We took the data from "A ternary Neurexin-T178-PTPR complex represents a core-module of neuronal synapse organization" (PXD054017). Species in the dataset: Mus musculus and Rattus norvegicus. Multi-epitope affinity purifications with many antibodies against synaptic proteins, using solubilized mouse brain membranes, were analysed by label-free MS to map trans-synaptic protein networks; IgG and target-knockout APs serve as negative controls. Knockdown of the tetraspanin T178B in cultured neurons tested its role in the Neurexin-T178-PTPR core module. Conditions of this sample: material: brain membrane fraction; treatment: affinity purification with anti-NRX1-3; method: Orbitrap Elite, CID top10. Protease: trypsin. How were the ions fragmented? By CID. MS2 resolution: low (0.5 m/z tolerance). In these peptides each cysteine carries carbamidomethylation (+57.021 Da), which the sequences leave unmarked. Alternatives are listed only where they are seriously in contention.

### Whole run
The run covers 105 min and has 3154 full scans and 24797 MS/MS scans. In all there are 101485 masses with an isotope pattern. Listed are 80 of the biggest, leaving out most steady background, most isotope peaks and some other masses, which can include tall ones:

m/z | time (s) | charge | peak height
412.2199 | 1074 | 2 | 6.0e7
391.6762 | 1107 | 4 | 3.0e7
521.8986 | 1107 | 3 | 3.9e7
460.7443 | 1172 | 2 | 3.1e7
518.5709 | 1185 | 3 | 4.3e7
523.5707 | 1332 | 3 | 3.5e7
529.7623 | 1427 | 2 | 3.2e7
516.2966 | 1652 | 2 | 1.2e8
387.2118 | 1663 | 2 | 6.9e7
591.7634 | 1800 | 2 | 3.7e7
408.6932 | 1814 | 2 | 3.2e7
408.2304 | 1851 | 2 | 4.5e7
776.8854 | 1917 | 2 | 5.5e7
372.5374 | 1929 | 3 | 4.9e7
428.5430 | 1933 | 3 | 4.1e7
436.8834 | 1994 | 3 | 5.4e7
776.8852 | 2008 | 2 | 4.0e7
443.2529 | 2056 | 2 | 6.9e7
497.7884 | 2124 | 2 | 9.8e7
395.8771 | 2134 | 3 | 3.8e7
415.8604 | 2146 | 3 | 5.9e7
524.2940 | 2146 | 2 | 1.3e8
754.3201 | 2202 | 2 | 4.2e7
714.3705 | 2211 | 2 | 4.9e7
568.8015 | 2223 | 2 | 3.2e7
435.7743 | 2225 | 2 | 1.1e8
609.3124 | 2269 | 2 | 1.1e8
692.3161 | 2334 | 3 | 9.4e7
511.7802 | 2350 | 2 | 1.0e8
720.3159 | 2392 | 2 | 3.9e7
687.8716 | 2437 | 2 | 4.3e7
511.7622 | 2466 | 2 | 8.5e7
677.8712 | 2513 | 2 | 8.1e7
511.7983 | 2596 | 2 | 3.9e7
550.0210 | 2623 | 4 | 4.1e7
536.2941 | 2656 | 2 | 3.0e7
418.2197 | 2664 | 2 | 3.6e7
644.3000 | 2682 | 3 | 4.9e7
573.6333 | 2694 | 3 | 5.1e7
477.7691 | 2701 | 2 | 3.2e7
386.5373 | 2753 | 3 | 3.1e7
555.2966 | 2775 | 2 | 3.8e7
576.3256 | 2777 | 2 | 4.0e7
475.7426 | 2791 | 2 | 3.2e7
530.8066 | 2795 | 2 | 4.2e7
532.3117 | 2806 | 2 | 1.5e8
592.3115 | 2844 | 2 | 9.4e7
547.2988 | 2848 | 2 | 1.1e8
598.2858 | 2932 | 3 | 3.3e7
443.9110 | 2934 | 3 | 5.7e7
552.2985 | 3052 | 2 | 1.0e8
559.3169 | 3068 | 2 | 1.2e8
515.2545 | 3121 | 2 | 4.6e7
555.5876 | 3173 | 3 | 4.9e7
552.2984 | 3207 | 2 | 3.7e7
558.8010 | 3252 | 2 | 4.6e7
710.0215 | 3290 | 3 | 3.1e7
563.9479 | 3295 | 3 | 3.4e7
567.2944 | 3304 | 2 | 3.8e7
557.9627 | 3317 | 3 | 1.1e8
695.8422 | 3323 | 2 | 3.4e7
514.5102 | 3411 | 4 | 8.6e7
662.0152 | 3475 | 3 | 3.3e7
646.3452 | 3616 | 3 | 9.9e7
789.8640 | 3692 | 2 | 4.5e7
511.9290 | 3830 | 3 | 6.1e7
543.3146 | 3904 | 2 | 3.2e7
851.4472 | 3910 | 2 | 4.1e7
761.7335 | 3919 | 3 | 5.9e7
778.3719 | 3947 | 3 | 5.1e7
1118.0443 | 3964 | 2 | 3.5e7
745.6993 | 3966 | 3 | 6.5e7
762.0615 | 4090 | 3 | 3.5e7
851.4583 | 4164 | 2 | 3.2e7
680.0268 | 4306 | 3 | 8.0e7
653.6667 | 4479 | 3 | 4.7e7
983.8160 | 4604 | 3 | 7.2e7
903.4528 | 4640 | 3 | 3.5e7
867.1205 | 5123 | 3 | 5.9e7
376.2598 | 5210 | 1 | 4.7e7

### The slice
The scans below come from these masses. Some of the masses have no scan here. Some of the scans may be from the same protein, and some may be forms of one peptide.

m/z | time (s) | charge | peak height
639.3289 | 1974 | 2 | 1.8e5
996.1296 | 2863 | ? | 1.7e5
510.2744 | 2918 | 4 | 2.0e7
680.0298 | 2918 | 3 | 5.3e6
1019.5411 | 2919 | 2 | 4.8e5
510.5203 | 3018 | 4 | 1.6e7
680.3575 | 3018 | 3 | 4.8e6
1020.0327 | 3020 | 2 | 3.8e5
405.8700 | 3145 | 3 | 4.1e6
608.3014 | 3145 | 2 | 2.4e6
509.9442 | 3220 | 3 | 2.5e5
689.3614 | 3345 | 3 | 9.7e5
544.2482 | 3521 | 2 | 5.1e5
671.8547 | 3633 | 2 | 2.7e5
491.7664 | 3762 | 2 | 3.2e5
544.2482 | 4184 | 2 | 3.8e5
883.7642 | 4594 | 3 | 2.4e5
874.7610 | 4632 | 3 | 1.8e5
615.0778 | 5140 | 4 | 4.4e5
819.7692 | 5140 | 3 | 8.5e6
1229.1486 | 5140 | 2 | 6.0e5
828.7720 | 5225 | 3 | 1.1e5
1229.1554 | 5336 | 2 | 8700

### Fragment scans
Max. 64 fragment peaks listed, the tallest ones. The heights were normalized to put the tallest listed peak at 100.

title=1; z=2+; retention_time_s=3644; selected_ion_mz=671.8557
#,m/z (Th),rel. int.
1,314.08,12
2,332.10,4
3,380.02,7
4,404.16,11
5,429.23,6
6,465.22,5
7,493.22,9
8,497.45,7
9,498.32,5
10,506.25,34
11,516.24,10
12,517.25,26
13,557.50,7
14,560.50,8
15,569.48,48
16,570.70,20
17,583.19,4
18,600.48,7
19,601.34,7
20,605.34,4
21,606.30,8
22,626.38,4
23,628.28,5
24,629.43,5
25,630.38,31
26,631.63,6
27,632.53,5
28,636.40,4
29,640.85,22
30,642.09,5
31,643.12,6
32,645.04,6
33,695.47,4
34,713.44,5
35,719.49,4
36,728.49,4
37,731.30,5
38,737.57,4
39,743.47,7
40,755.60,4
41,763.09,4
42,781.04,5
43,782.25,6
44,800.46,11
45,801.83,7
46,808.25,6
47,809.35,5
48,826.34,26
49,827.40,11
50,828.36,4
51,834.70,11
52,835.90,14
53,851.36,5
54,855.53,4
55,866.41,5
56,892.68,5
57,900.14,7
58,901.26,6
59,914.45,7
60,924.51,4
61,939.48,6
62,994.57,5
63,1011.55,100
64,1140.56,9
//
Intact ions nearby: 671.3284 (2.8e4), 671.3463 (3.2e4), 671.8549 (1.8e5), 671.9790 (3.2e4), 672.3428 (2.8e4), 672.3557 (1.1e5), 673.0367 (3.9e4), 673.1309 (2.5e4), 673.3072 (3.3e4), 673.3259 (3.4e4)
Putative peptide: TTEPNGLILFTH
Posterior probability: 99%
Protein: Neurexin-3 (Nrxn3, Q6P9K9)
Identified fragments:
m/z 404.16: y3
m/z 517.25: y4
m/z 630.38: y5
m/z 743.47: y6
m/z 800.46: y7
m/z 914.45: y8
m/z 1011.55: y9
m/z 506.25: y9++
m/z 1140.56: y10
m/z 332.10: b3
m/z 429.23: b4
m/z 713.44: b7
m/z 826.34: b8
m/z 939.48: b9
m/z 994.57: y9-NH3
m/z 314.08: b3-H2O
m/z 583.19: b6-NH3
m/z 827.40: b8 13C

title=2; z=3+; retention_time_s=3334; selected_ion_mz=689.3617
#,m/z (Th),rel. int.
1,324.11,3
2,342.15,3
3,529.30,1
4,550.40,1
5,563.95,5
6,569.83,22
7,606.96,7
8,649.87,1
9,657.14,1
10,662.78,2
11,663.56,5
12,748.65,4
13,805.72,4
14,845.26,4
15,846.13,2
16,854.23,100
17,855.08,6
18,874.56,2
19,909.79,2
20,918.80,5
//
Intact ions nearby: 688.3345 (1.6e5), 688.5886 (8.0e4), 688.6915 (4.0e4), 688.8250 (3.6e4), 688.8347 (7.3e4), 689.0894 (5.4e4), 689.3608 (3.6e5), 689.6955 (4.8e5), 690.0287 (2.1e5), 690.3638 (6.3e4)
Putative peptide: [Formyl]-TTEPNGLILFTHGKPQER
Posterior probability: 30%
Protein: Neurexin-3 (Nrxn3, Q6P9K9), if the peptide is right
Identified fragments:
m/z 663.56: y11++
m/z 748.65: y13++
m/z 805.72: y14++
m/z 569.83: y15+++
m/z 918.80: y16++
m/z 854.23: b8
m/z 855.08: b8 13C

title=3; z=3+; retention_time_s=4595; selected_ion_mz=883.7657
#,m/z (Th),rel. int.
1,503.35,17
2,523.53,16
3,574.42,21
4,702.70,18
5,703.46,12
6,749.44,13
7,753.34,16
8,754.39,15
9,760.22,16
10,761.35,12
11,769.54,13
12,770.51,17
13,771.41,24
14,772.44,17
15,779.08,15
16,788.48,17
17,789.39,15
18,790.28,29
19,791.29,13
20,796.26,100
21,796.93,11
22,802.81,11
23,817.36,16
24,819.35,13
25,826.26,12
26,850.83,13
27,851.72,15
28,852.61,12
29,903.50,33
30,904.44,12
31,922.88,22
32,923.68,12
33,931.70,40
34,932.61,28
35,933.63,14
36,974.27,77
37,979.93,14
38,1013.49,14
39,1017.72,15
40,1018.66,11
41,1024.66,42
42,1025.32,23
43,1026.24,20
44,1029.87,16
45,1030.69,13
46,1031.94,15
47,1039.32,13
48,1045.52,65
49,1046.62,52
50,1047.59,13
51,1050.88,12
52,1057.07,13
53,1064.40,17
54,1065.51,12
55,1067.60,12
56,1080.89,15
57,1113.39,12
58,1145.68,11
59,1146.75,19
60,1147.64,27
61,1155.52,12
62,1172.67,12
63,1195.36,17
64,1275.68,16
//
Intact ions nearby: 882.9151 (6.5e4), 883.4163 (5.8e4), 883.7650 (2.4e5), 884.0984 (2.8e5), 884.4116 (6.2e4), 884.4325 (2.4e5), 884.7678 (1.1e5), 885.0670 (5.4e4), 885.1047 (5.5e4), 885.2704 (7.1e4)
Putative peptide: CENVATLDPINFETPEAYIS[Formyl]LPK
Posterior probability: 30%
Protein: Neurexin-3 (Nrxn3, Q6P9K9), if the peptide is right
Identified fragments:
m/z 1045.52: y9
m/z 523.53: y9++
m/z 1146.75: y10
m/z 1275.68: y11
m/z 931.70: y16++
m/z 503.35: b4
m/z 574.42: b5
m/z 788.48: b7
m/z 903.50: b8
m/z 851.72: b15++
m/z 770.51: b7-H2O
m/z 771.41: b7-NH3
m/z 904.44: b8 13C
m/z 1046.62: y9 13C

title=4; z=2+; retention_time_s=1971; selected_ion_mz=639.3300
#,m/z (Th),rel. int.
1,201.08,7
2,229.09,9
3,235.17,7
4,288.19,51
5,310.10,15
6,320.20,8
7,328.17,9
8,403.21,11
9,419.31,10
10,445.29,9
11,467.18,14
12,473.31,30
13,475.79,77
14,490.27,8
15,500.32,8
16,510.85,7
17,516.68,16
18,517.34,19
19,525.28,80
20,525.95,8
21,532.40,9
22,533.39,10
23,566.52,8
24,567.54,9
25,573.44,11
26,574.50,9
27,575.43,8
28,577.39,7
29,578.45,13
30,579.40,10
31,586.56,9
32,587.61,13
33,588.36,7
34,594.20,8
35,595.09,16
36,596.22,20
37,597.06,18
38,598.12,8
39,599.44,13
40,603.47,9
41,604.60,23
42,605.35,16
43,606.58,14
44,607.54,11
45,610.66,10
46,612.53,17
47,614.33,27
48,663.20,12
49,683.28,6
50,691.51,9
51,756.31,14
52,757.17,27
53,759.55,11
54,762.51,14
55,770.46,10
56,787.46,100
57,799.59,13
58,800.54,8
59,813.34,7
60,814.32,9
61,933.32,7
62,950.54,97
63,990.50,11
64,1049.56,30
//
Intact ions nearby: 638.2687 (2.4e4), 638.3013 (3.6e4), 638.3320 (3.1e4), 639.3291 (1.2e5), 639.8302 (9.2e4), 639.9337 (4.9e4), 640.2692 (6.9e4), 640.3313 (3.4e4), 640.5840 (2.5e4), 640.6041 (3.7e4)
Putative peptide: EVVYK[Formyl]NNDIR
Posterior probability: 90%
Protein: Neurexin-3 (Nrxn3, Q6P9K9)
Identified fragments:
m/z 288.19: y2
m/z 403.21: y3
m/z 517.34: y4
m/z 787.46: y6
m/z 950.54: y7
m/z 475.79: y7++
m/z 1049.56: y8
m/z 525.28: y8++
m/z 229.09: b2
m/z 328.17: b3
m/z 990.50: b8
m/z 500.32: y4-NH3
m/z 614.33: y5-NH3
m/z 770.46: y6-NH3
m/z 473.31: b4-H2O
m/z 201.08: a2

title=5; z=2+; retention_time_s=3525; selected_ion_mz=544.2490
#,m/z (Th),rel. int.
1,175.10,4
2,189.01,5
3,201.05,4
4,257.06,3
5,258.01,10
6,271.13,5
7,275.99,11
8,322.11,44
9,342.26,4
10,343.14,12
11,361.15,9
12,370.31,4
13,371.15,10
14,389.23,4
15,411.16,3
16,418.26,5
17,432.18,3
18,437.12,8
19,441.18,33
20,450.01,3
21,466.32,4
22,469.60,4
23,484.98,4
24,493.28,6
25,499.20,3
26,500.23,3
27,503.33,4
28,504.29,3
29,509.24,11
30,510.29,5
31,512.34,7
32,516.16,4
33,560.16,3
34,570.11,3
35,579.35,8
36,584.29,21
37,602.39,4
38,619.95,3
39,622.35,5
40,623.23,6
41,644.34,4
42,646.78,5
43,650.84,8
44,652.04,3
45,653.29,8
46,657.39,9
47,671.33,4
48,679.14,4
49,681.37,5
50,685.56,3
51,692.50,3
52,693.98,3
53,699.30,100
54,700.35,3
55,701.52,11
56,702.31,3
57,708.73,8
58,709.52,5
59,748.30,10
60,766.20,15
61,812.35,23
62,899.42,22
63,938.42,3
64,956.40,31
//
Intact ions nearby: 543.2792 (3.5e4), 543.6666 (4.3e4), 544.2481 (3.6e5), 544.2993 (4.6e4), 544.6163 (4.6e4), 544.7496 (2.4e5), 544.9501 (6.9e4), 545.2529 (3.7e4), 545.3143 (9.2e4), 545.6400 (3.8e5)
Putative peptide: MGSIS[Formyl]FDFR
Posterior probability: 90%
Protein: Neurexin-3 (Nrxn3, Q6P9K9)
Identified fragments:
m/z 175.10: y1
m/z 322.11: y2
m/z 437.12: y3
m/z 584.29: y4
m/z 699.30: y5
m/z 812.35: y6
m/z 899.42: y7
m/z 956.40: y8
m/z 189.01: b2
m/z 275.99: b3
m/z 389.23: b4
m/z 766.20: b7
m/z 441.18: y7-H2O++
m/z 938.42: y8-H2O
m/z 258.01: b3-H2O
m/z 371.15: b4-H2O
m/z 748.30: b7-H2O
m/z 361.15: a4
m/z 623.23: a6
m/z 700.35: y5 13C

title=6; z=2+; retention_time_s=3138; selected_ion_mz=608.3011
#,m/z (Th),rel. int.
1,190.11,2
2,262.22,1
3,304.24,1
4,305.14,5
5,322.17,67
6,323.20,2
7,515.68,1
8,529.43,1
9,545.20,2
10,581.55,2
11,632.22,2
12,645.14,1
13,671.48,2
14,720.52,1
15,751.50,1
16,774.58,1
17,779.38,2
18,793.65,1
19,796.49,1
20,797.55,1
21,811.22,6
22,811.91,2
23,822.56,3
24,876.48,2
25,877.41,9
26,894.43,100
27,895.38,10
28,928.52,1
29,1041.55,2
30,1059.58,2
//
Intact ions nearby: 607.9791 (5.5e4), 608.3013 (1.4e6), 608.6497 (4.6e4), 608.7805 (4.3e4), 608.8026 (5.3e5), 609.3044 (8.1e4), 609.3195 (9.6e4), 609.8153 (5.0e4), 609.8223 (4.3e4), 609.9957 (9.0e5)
Putative peptide: RMGSISFDFR
Posterior probability: 99%
Protein: Neurexin-3 (Nrxn3, Q6P9K9)
Identified fragments:
m/z 322.17: y2
m/z 1059.58: y9
m/z 894.43: b8
m/z 305.14: y2-NH3
m/z 877.41: b8-NH3
m/z 895.38: b8 13C

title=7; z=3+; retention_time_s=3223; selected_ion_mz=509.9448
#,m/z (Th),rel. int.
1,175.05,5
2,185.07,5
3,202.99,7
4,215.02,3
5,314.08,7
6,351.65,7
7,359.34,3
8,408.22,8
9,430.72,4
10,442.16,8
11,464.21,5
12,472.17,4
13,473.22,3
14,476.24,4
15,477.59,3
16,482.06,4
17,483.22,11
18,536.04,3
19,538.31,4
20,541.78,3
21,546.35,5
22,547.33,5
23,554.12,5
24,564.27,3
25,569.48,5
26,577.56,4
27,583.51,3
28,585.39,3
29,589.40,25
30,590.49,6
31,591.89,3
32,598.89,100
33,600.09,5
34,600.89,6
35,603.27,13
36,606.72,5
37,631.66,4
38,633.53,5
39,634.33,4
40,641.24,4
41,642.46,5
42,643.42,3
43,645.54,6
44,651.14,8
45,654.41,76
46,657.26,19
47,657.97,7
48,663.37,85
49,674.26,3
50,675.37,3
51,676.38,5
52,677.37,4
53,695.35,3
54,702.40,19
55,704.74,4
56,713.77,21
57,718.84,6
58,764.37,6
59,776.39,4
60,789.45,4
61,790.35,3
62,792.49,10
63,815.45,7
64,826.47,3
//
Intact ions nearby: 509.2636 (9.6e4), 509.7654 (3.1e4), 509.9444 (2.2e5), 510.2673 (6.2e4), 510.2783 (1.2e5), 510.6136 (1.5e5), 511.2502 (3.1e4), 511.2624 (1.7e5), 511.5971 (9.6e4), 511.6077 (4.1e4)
Compared with scan 1, the neutral mass is about 185.12 Da heavier. The peaks in common include that scan's b8. Shifted by that mass, divided by the ion's charge: scan 1's y3 to 589.40 (y5 here), y4 to 702.40 (y6 here), y5 to 815.45 (y7 here), y9++ to 598.89 (y11++ here).
Putative peptide: TTEPNGLILFTHGK
Posterior probability: 99%
Protein: Neurexin-3 (Nrxn3, Q6P9K9)
Identified fragments:
m/z 442.16: y4
m/z 589.40: y5
m/z 702.40: y6
m/z 815.45: y7
m/z 408.22: y7++
m/z 598.89: y11++
m/z 713.77: y13++
m/z 202.99: b2
m/z 826.47: b8
m/z 175.05: a2
m/z 590.49: y5 13C

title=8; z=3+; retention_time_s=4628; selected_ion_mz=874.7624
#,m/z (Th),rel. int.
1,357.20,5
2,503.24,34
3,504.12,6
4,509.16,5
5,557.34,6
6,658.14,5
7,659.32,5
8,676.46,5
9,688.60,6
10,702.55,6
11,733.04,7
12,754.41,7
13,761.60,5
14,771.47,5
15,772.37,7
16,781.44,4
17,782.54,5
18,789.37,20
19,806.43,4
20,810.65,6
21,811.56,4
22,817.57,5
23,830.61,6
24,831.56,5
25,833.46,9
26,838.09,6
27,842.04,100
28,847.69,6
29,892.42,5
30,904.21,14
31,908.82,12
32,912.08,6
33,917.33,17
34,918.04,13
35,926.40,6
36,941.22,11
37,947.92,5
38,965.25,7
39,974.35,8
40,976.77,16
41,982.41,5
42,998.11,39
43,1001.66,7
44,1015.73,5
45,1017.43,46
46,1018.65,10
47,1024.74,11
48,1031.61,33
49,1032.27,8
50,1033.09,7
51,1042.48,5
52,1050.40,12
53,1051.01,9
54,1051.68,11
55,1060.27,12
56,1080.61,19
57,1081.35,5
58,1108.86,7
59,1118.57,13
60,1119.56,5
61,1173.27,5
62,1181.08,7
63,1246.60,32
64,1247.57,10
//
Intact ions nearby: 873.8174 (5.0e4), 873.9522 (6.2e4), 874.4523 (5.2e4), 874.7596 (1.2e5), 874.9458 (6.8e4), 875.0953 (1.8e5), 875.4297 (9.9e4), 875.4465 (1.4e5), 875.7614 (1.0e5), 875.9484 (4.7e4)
Putative peptide: CEN[Deamidated]VATLDPINFETPEAYISLPK
Posterior probability: 90%
Protein: Neurexin-3 (Nrxn3, Q6P9K9)
Identified fragments:
m/z 357.20: y3
m/z 557.34: y5
m/z 1017.43: y9
m/z 1118.57: y10
m/z 917.33: y16++
m/z 1024.74: y18++
m/z 1060.27: y19++
m/z 789.37: b7
m/z 904.21: b8
m/z 1051.01: y19-H2O++
m/z 658.14: b6-H2O
m/z 908.82: y16-H2O++ or y16-NH3++
m/z 1119.56: y10 13C

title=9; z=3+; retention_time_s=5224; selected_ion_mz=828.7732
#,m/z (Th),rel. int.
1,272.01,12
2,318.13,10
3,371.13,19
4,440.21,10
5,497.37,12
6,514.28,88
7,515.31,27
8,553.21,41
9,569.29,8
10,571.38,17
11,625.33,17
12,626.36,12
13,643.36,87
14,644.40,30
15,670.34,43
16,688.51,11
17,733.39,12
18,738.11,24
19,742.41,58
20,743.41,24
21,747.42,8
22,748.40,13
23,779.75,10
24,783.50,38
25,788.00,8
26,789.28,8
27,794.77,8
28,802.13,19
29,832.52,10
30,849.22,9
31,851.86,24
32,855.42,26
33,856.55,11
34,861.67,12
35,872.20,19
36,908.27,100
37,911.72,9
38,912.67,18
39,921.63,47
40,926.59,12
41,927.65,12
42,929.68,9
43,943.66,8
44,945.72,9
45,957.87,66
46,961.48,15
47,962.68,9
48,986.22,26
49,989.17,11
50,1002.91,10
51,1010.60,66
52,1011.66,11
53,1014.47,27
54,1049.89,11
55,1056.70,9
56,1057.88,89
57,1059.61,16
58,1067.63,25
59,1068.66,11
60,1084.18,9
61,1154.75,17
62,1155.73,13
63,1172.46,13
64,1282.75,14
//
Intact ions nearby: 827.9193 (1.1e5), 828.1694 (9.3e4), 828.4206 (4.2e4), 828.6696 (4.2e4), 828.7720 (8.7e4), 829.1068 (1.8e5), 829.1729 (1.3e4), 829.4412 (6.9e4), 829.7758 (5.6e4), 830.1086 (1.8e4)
Putative peptide: [Formyl]-DGAVSLVINLGSGAFEAIVEPVNGK
Posterior probability: 85%
Protein: Neurexin-3 (Nrxn3, Q6P9K9)
Identified fragments:
m/z 318.13: y3
m/z 514.28: y5
m/z 643.36: y6
m/z 742.41: y7
m/z 855.42: y8
m/z 926.59: y9
m/z 738.11: y15++
m/z 794.77: y16++
m/z 908.27: y18++
m/z 957.87: y19++
m/z 1057.88: y21++
m/z 272.01: b3
m/z 371.13: b4
m/z 571.38: b6
m/z 670.34: b7
m/z 783.50: b8
m/z 1010.60: b10
m/z 1067.63: b11
m/z 1154.75: b12
m/z 1282.75: b14
m/z 872.20: b18++
m/z 921.63: b19++
m/z 986.22: b20++
m/z 1084.18: b22++
m/z 625.33: y6-H2O
m/z 440.21: b5-H2O
m/z 553.21: b6-H2O
m/z 912.67: b19-H2O++
m/z 515.31: y5 13C
m/z 644.40: y6 13C
m/z 743.41: y7 13C
m/z 856.55: y8 13C
m/z 1011.66: b10 13C
m/z 1068.66: b11 13C
m/z 1155.73: b12 13C

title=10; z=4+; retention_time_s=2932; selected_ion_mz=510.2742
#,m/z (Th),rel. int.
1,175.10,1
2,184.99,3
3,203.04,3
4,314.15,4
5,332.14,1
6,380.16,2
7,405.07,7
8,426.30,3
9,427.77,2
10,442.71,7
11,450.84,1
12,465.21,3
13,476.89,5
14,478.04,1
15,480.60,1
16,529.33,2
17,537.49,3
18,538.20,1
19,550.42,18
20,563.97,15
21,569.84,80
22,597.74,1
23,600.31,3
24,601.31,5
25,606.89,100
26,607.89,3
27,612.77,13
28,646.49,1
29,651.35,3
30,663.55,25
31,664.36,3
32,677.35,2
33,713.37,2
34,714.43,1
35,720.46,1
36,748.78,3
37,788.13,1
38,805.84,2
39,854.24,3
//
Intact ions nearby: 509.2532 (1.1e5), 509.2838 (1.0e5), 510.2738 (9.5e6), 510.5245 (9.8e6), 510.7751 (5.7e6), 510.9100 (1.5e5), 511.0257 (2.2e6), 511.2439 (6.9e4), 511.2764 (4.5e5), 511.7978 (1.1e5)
Compared with scan 7, this peptide measures about 510.26 Da heavier. Shared peaks include that scan's b2. Moved by the same mass, divided by the ion's charge: that scan's y7++ to 663.55 (y11++ here), y11++ to 854.24 (y15++ here).
Putative peptide: TTEPNGLILFTHGKPQER
Posterior probability: 99%
Protein: Neurexin-3 (Nrxn3, Q6P9K9)
Identified fragments:
m/z 529.33: y4
m/z 426.30: y7++
m/z 476.89: y8++
m/z 550.42: y9++
m/z 606.89: y10++
m/z 663.55: y11++
m/z 748.78: y13++
m/z 537.49: y14+++
m/z 854.24: y15++
m/z 569.84: y15+++
m/z 612.77: y16+++
m/z 203.04: b2
m/z 600.31: b6
m/z 713.37: b7
m/z 563.97: y15-H2O+++
m/z 314.15: b3-H2O

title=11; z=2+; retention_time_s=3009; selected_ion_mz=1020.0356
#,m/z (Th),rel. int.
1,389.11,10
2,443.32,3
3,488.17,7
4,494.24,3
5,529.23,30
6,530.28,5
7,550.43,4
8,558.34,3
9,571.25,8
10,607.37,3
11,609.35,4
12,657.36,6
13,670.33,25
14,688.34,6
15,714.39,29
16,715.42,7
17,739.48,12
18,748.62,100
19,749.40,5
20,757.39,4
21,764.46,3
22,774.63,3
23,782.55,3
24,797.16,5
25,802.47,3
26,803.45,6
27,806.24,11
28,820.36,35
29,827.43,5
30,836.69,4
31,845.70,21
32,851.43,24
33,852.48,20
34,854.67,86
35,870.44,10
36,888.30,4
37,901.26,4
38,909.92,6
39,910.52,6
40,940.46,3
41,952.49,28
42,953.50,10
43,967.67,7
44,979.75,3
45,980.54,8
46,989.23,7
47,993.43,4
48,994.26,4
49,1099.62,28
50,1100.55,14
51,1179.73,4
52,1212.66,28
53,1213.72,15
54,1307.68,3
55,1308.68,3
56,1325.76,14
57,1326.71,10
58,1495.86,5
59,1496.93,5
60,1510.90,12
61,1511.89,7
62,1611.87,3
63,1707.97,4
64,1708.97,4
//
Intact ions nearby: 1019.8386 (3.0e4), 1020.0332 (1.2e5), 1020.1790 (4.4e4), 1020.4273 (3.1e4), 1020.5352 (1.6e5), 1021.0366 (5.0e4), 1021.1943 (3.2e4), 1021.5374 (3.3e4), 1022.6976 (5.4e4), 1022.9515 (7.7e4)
Compared with scan 10, the neutral mass is about 0.99 Da heavier. Shared peaks include that scan's y4, y9++, y13++ and y15++.
Putative peptide: TTEPN[Deamidated]GLILFTHGKPQER
Posterior probability: 95%
Protein: Neurexin-3 (Nrxn3, Q6P9K9)
Identified fragments:
m/z 529.23: y4
m/z 657.36: y5
m/z 851.43: y7
m/z 952.49: y8
m/z 1099.62: y9
m/z 550.43: y9++
m/z 1212.66: y10
m/z 1325.76: y11
m/z 1495.86: y13
m/z 748.62: y13++
m/z 806.24: y14++
m/z 854.67: y15++
m/z 827.43: b8
m/z 940.46: b9
m/z 1510.90: b14
m/z 739.48: y13-H2O++
m/z 845.70: y15-H2O++
m/z 714.39: b7 or y6
m/z 530.28: y4 13C
m/z 953.50: y8 13C
m/z 1100.55: y9 13C
m/z 1213.72: y10 13C
m/z 1326.71: y11 13C
m/z 1496.93: y13 13C
m/z 1511.89: b14 13C

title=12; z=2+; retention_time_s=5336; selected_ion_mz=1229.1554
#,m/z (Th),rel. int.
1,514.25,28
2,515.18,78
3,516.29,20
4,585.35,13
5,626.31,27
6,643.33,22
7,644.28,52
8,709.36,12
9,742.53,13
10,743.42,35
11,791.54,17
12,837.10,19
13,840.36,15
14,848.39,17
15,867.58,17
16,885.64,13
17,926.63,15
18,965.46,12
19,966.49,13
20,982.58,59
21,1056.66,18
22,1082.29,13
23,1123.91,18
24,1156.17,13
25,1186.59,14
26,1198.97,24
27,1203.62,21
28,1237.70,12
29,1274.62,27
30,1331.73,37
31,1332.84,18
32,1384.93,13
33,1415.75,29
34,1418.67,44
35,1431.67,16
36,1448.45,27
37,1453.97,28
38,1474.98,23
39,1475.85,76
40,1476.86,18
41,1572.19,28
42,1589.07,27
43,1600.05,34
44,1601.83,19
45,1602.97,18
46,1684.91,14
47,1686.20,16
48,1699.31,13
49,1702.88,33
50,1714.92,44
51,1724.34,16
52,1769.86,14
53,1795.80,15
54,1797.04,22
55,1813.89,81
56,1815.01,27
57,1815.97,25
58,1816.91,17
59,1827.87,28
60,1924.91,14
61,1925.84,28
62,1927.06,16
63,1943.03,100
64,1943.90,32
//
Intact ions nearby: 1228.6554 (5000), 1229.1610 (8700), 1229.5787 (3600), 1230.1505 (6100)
Putative peptide: DGAVSLVINLGSGAFEAIVEPVN[Deamidated]GK
Posterior probability: 65%
Protein: Neurexin-3 (Nrxn3, Q6P9K9), if the peptide is right
Identified fragments:
m/z 515.18: y5
m/z 644.28: y6
m/z 743.42: y7
m/z 1056.66: y10
m/z 1203.62: y11
m/z 1274.62: y12
m/z 1331.73: y13
m/z 1418.67: y14
m/z 1475.85: y15
m/z 1702.88: y17
m/z 1815.97: y18
m/z 982.58: b10
m/z 1601.83: b17
m/z 1714.92: b18
m/z 1813.89: b19
m/z 1943.03: b20
m/z 626.31: y6-H2O
m/z 1186.59: y11-NH3
m/z 1684.91: y17-H2O
m/z 965.46: b10-NH3
m/z 1237.70: b14-NH3
m/z 1797.04: b19-NH3
m/z 516.29: y5 13C
m/z 1332.84: y13 13C
m/z 1476.86: y15 13C
m/z 1602.97: b17 13C
m/z 1815.01: b19 13C
m/z 1816.91: y18 13C
m/z 1943.90: b20 13C

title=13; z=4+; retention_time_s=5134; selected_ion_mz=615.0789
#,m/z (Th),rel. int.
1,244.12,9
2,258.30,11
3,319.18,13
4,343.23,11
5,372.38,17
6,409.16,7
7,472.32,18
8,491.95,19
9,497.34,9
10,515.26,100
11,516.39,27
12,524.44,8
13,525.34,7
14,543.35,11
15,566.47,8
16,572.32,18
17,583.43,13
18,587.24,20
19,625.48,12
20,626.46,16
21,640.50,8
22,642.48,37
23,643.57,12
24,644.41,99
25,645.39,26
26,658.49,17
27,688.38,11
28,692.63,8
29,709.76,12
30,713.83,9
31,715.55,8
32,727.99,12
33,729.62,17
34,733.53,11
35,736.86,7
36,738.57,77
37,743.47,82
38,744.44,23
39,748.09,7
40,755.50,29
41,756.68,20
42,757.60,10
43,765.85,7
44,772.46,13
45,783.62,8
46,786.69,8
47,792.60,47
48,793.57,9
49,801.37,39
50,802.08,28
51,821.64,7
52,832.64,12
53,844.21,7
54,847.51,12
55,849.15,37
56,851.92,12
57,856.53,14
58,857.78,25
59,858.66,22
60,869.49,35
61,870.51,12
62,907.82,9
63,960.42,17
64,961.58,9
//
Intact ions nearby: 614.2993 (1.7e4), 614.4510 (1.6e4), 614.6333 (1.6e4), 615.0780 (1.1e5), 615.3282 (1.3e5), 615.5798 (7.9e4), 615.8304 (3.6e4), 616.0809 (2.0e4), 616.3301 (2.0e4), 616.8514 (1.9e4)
Putative peptide: DGAVSLVINLGSGAFEAIVEPVN[Deamidated]GK
Posterior probability: 95%
Protein: Neurexin-3 (Nrxn3, Q6P9K9)
Identified fragments:
m/z 319.18: y3
m/z 515.26: y5
m/z 258.30: y5++
m/z 644.41: y6
m/z 743.47: y7
m/z 372.38: y7++
m/z 856.53: y8
m/z 738.57: y15++
m/z 851.92: y17++
m/z 244.12: b3
m/z 343.23: b4
m/z 543.35: b6
m/z 642.48: b7
m/z 755.50: b8
m/z 869.49: b9
m/z 765.85: b16++
m/z 801.37: b17++
m/z 907.82: b19++
m/z 497.34: y5-H2O
m/z 583.43: b13-H2O++
m/z 692.63: b15-H2O++
m/z 792.60: b17-H2O++
m/z 849.15: b18-H2O++
m/z 516.39: y5 13C
m/z 643.57: b7 13C
m/z 645.39: y6 13C
m/z 744.44: y7 13C
m/z 870.51: b9 13C

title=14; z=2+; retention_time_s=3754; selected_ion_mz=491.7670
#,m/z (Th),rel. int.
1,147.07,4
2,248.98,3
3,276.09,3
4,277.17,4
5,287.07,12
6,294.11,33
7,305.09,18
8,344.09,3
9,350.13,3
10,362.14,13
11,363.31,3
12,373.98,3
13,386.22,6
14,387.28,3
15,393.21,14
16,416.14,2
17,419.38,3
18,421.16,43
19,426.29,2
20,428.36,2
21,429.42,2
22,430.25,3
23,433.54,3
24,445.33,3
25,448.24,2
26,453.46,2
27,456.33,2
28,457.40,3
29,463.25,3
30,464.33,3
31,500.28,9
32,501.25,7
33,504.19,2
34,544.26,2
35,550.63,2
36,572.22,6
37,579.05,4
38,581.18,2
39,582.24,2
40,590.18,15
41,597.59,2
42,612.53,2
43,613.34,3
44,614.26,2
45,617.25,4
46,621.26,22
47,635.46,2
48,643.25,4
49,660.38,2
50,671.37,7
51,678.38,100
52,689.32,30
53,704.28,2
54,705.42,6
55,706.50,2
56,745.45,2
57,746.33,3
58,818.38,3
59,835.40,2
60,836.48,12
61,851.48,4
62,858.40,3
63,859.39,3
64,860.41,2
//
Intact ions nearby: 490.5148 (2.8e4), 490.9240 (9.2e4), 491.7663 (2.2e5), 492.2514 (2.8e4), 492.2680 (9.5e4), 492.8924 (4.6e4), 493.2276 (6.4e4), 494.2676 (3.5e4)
Putative peptide: [Formyl]-IYGEVVFK
Posterior probability: 80%
Protein: Neurexin-3 (Nrxn3, Q6P9K9), if the peptide is right
Identified fragments:
m/z 147.07: y1
m/z 294.11: y2
m/z 393.21: y3
m/z 621.26: y5
m/z 678.38: y6
m/z 421.16: y7++
m/z 305.09: b2
m/z 362.14: b3
m/z 590.18: b5
m/z 689.32: b6
m/z 836.48: b7
m/z 276.09: y2-H2O
m/z 660.38: y6-H2O
m/z 287.07: b2-H2O
m/z 344.09: b3-H2O
m/z 572.22: b5-H2O
m/z 671.37: b6-H2O
m/z 818.38: b7-H2O
m/z 363.31: b3 13C

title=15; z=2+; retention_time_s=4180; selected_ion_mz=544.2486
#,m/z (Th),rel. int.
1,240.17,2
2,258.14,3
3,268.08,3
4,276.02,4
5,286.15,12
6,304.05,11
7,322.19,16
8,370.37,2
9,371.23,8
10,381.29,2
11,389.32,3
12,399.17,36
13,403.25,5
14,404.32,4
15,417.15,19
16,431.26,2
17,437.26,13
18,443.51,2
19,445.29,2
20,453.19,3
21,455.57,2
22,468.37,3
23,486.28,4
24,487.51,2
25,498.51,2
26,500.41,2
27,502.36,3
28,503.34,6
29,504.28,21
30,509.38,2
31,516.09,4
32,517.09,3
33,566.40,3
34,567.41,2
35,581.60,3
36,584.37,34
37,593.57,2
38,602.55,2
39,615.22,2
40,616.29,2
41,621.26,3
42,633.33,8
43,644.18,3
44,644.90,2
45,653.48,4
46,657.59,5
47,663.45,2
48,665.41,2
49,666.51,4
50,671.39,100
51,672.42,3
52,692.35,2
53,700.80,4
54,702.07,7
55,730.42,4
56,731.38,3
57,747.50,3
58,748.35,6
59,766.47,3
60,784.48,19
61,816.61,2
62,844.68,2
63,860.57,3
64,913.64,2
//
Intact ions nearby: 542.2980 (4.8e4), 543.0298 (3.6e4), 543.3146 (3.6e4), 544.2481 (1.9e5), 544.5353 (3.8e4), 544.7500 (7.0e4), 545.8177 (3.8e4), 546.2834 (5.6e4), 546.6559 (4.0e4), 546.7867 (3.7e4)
Same precursor as scan 5, but 11 min later. A modification may sit on another residue here, which would move the fragments between the two sites. The peaks in common include that scan's y2, y3 and y4.
Putative peptide: [Formyl]-MGSISFDFR
Posterior probability: 85%
Protein: Neurexin-3 (Nrxn3, Q6P9K9)
Identified fragments:
m/z 322.19: y2
m/z 437.26: y3
m/z 584.37: y4
m/z 671.39: y5
m/z 784.48: y6
m/z 304.05: b3
m/z 417.15: b4
m/z 504.28: b5
m/z 566.40: y4-H2O
m/z 286.15: b3-H2O
m/z 399.17: b4-H2O
m/z 486.28: b5-H2O
m/z 633.33: b6-H2O
m/z 748.35: b7-H2O
m/z 672.42: y5 13C

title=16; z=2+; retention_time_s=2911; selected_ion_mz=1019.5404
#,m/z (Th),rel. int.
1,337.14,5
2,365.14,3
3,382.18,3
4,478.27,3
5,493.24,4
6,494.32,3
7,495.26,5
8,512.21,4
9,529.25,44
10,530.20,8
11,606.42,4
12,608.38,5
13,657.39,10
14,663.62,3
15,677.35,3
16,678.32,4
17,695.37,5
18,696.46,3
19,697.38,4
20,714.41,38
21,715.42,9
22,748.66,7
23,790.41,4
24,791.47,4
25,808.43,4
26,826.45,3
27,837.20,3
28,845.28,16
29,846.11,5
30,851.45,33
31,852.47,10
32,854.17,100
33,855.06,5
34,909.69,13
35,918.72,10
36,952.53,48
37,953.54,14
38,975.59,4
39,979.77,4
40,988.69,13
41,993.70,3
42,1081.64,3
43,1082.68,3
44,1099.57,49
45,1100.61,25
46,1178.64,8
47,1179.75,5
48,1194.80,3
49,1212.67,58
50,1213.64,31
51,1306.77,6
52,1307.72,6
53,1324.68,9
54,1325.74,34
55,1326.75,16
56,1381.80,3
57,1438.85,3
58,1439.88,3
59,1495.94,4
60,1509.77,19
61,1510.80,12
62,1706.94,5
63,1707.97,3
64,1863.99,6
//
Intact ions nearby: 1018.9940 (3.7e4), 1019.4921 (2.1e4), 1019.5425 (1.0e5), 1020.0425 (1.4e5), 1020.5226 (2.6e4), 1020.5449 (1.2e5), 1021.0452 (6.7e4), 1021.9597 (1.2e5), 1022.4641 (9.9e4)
Same neutral mass as scan 10, at another charge and at about the same time. The peaks in common include that scan's y4, y11++, y13++ and y15++.
Putative peptide: TTEPNGLILFTHGKPQER
Posterior probability: 99%
Protein: Neurexin-3 (Nrxn3, Q6P9K9)
Identified fragments:
m/z 529.25: y4
m/z 657.39: y5
m/z 714.41: y6
m/z 851.45: y7
m/z 952.53: y8
m/z 1099.57: y9
m/z 1212.67: y10
m/z 1325.74: y11
m/z 663.62: y11++
m/z 1438.85: y12
m/z 1495.94: y13
m/z 748.66: y13++
m/z 854.17: y15++
m/z 918.72: y16++
m/z 826.45: b8
m/z 1324.68: b12
m/z 1381.80: b13
m/z 1509.77: b14
m/z 1863.99: b17
m/z 512.21: y4-NH3
m/z 697.38: y6-NH3
m/z 1081.64: y9-H2O
m/z 1082.68: y9-NH3
m/z 909.69: y16-H2O++
m/z 695.37: b7-H2O
m/z 808.43: b8-H2O
m/z 1306.77: b12-H2O
m/z 530.20: y4 13C
m/z 715.42: y6 13C
m/z 852.47: y7 13C
m/z 953.54: y8 13C
m/z 1100.61: y9 13C
m/z 1213.64: y10 13C
m/z 1326.75: y11 13C
m/z 1439.88: y12 13C
m/z 1510.80: b14 13C

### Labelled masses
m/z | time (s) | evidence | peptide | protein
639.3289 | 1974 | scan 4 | EVVYK[Formyl]NNDIR | Nrxn3
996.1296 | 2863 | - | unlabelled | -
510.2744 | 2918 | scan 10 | TTEPNGLILFTHGKPQER | Nrxn3
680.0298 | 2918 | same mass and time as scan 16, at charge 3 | TTEPNGLILFTHGKPQER | Nrxn3
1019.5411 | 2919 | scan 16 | TTEPNGLILFTHGKPQER | Nrxn3
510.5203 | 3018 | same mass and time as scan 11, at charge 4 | TTEPN[Deamidated]GLILFTHGKPQER | Nrxn3
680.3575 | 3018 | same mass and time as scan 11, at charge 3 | TTEPN[Deamidated]GLILFTHGKPQER | Nrxn3
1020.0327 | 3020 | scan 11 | TTEPN[Deamidated]GLILFTHGKPQER | Nrxn3
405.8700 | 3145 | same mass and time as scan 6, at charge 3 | RMGSISFDFR | Nrxn3
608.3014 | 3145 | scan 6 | RMGSISFDFR | Nrxn3
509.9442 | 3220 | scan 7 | TTEPNGLILFTHGK | Nrxn3
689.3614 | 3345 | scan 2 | [Formyl]-TTEPNGLILFTHGKPQER (only a guess) | Nrxn3, if the peptide is right
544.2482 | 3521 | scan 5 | MGSIS[Formyl]FDFR | Nrxn3
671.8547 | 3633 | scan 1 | TTEPNGLILFTH | Nrxn3
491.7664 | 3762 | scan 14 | [Formyl]-IYGEVVFK (uncertain) | Nrxn3, if the peptide is right
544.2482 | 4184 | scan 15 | [Formyl]-MGSISFDFR | Nrxn3
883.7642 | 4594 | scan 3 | CENVATLDPINFETPEAYIS[Formyl]LPK (only a guess) | Nrxn3, if the peptide is right
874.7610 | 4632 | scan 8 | CEN[Deamidated]VATLDPINFETPEAYISLPK | Nrxn3
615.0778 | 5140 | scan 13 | DGAVSLVINLGSGAFEAIVEPVN[Deamidated]GK | Nrxn3
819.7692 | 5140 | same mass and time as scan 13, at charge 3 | DGAVSLVINLGSGAFEAIVEPVN[Deamidated]GK | Nrxn3
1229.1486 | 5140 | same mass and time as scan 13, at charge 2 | DGAVSLVINLGSGAFEAIVEPVN[Deamidated]GK | Nrxn3
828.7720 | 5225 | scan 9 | [Formyl]-DGAVSLVINLGSGAFEAIVEPVNGK | Nrxn3
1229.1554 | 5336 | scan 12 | DGAVSLVINLGSGAFEAIVEPVN[Deamidated]GK (uncertain) | Nrxn3, if the peptide is right

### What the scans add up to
- Scans 1, 4, 5, 6, 7, 8, 9, 10, 11, 13, 15 and 16: 8 peptides of Neurexin-3 (Nrxn3, Q6P9K9). These scans cover residues 312-336, 407-416, 440-462 and 467-494 of its 1571 residues. Scans 2, 3, 12 and 14 may belong here too.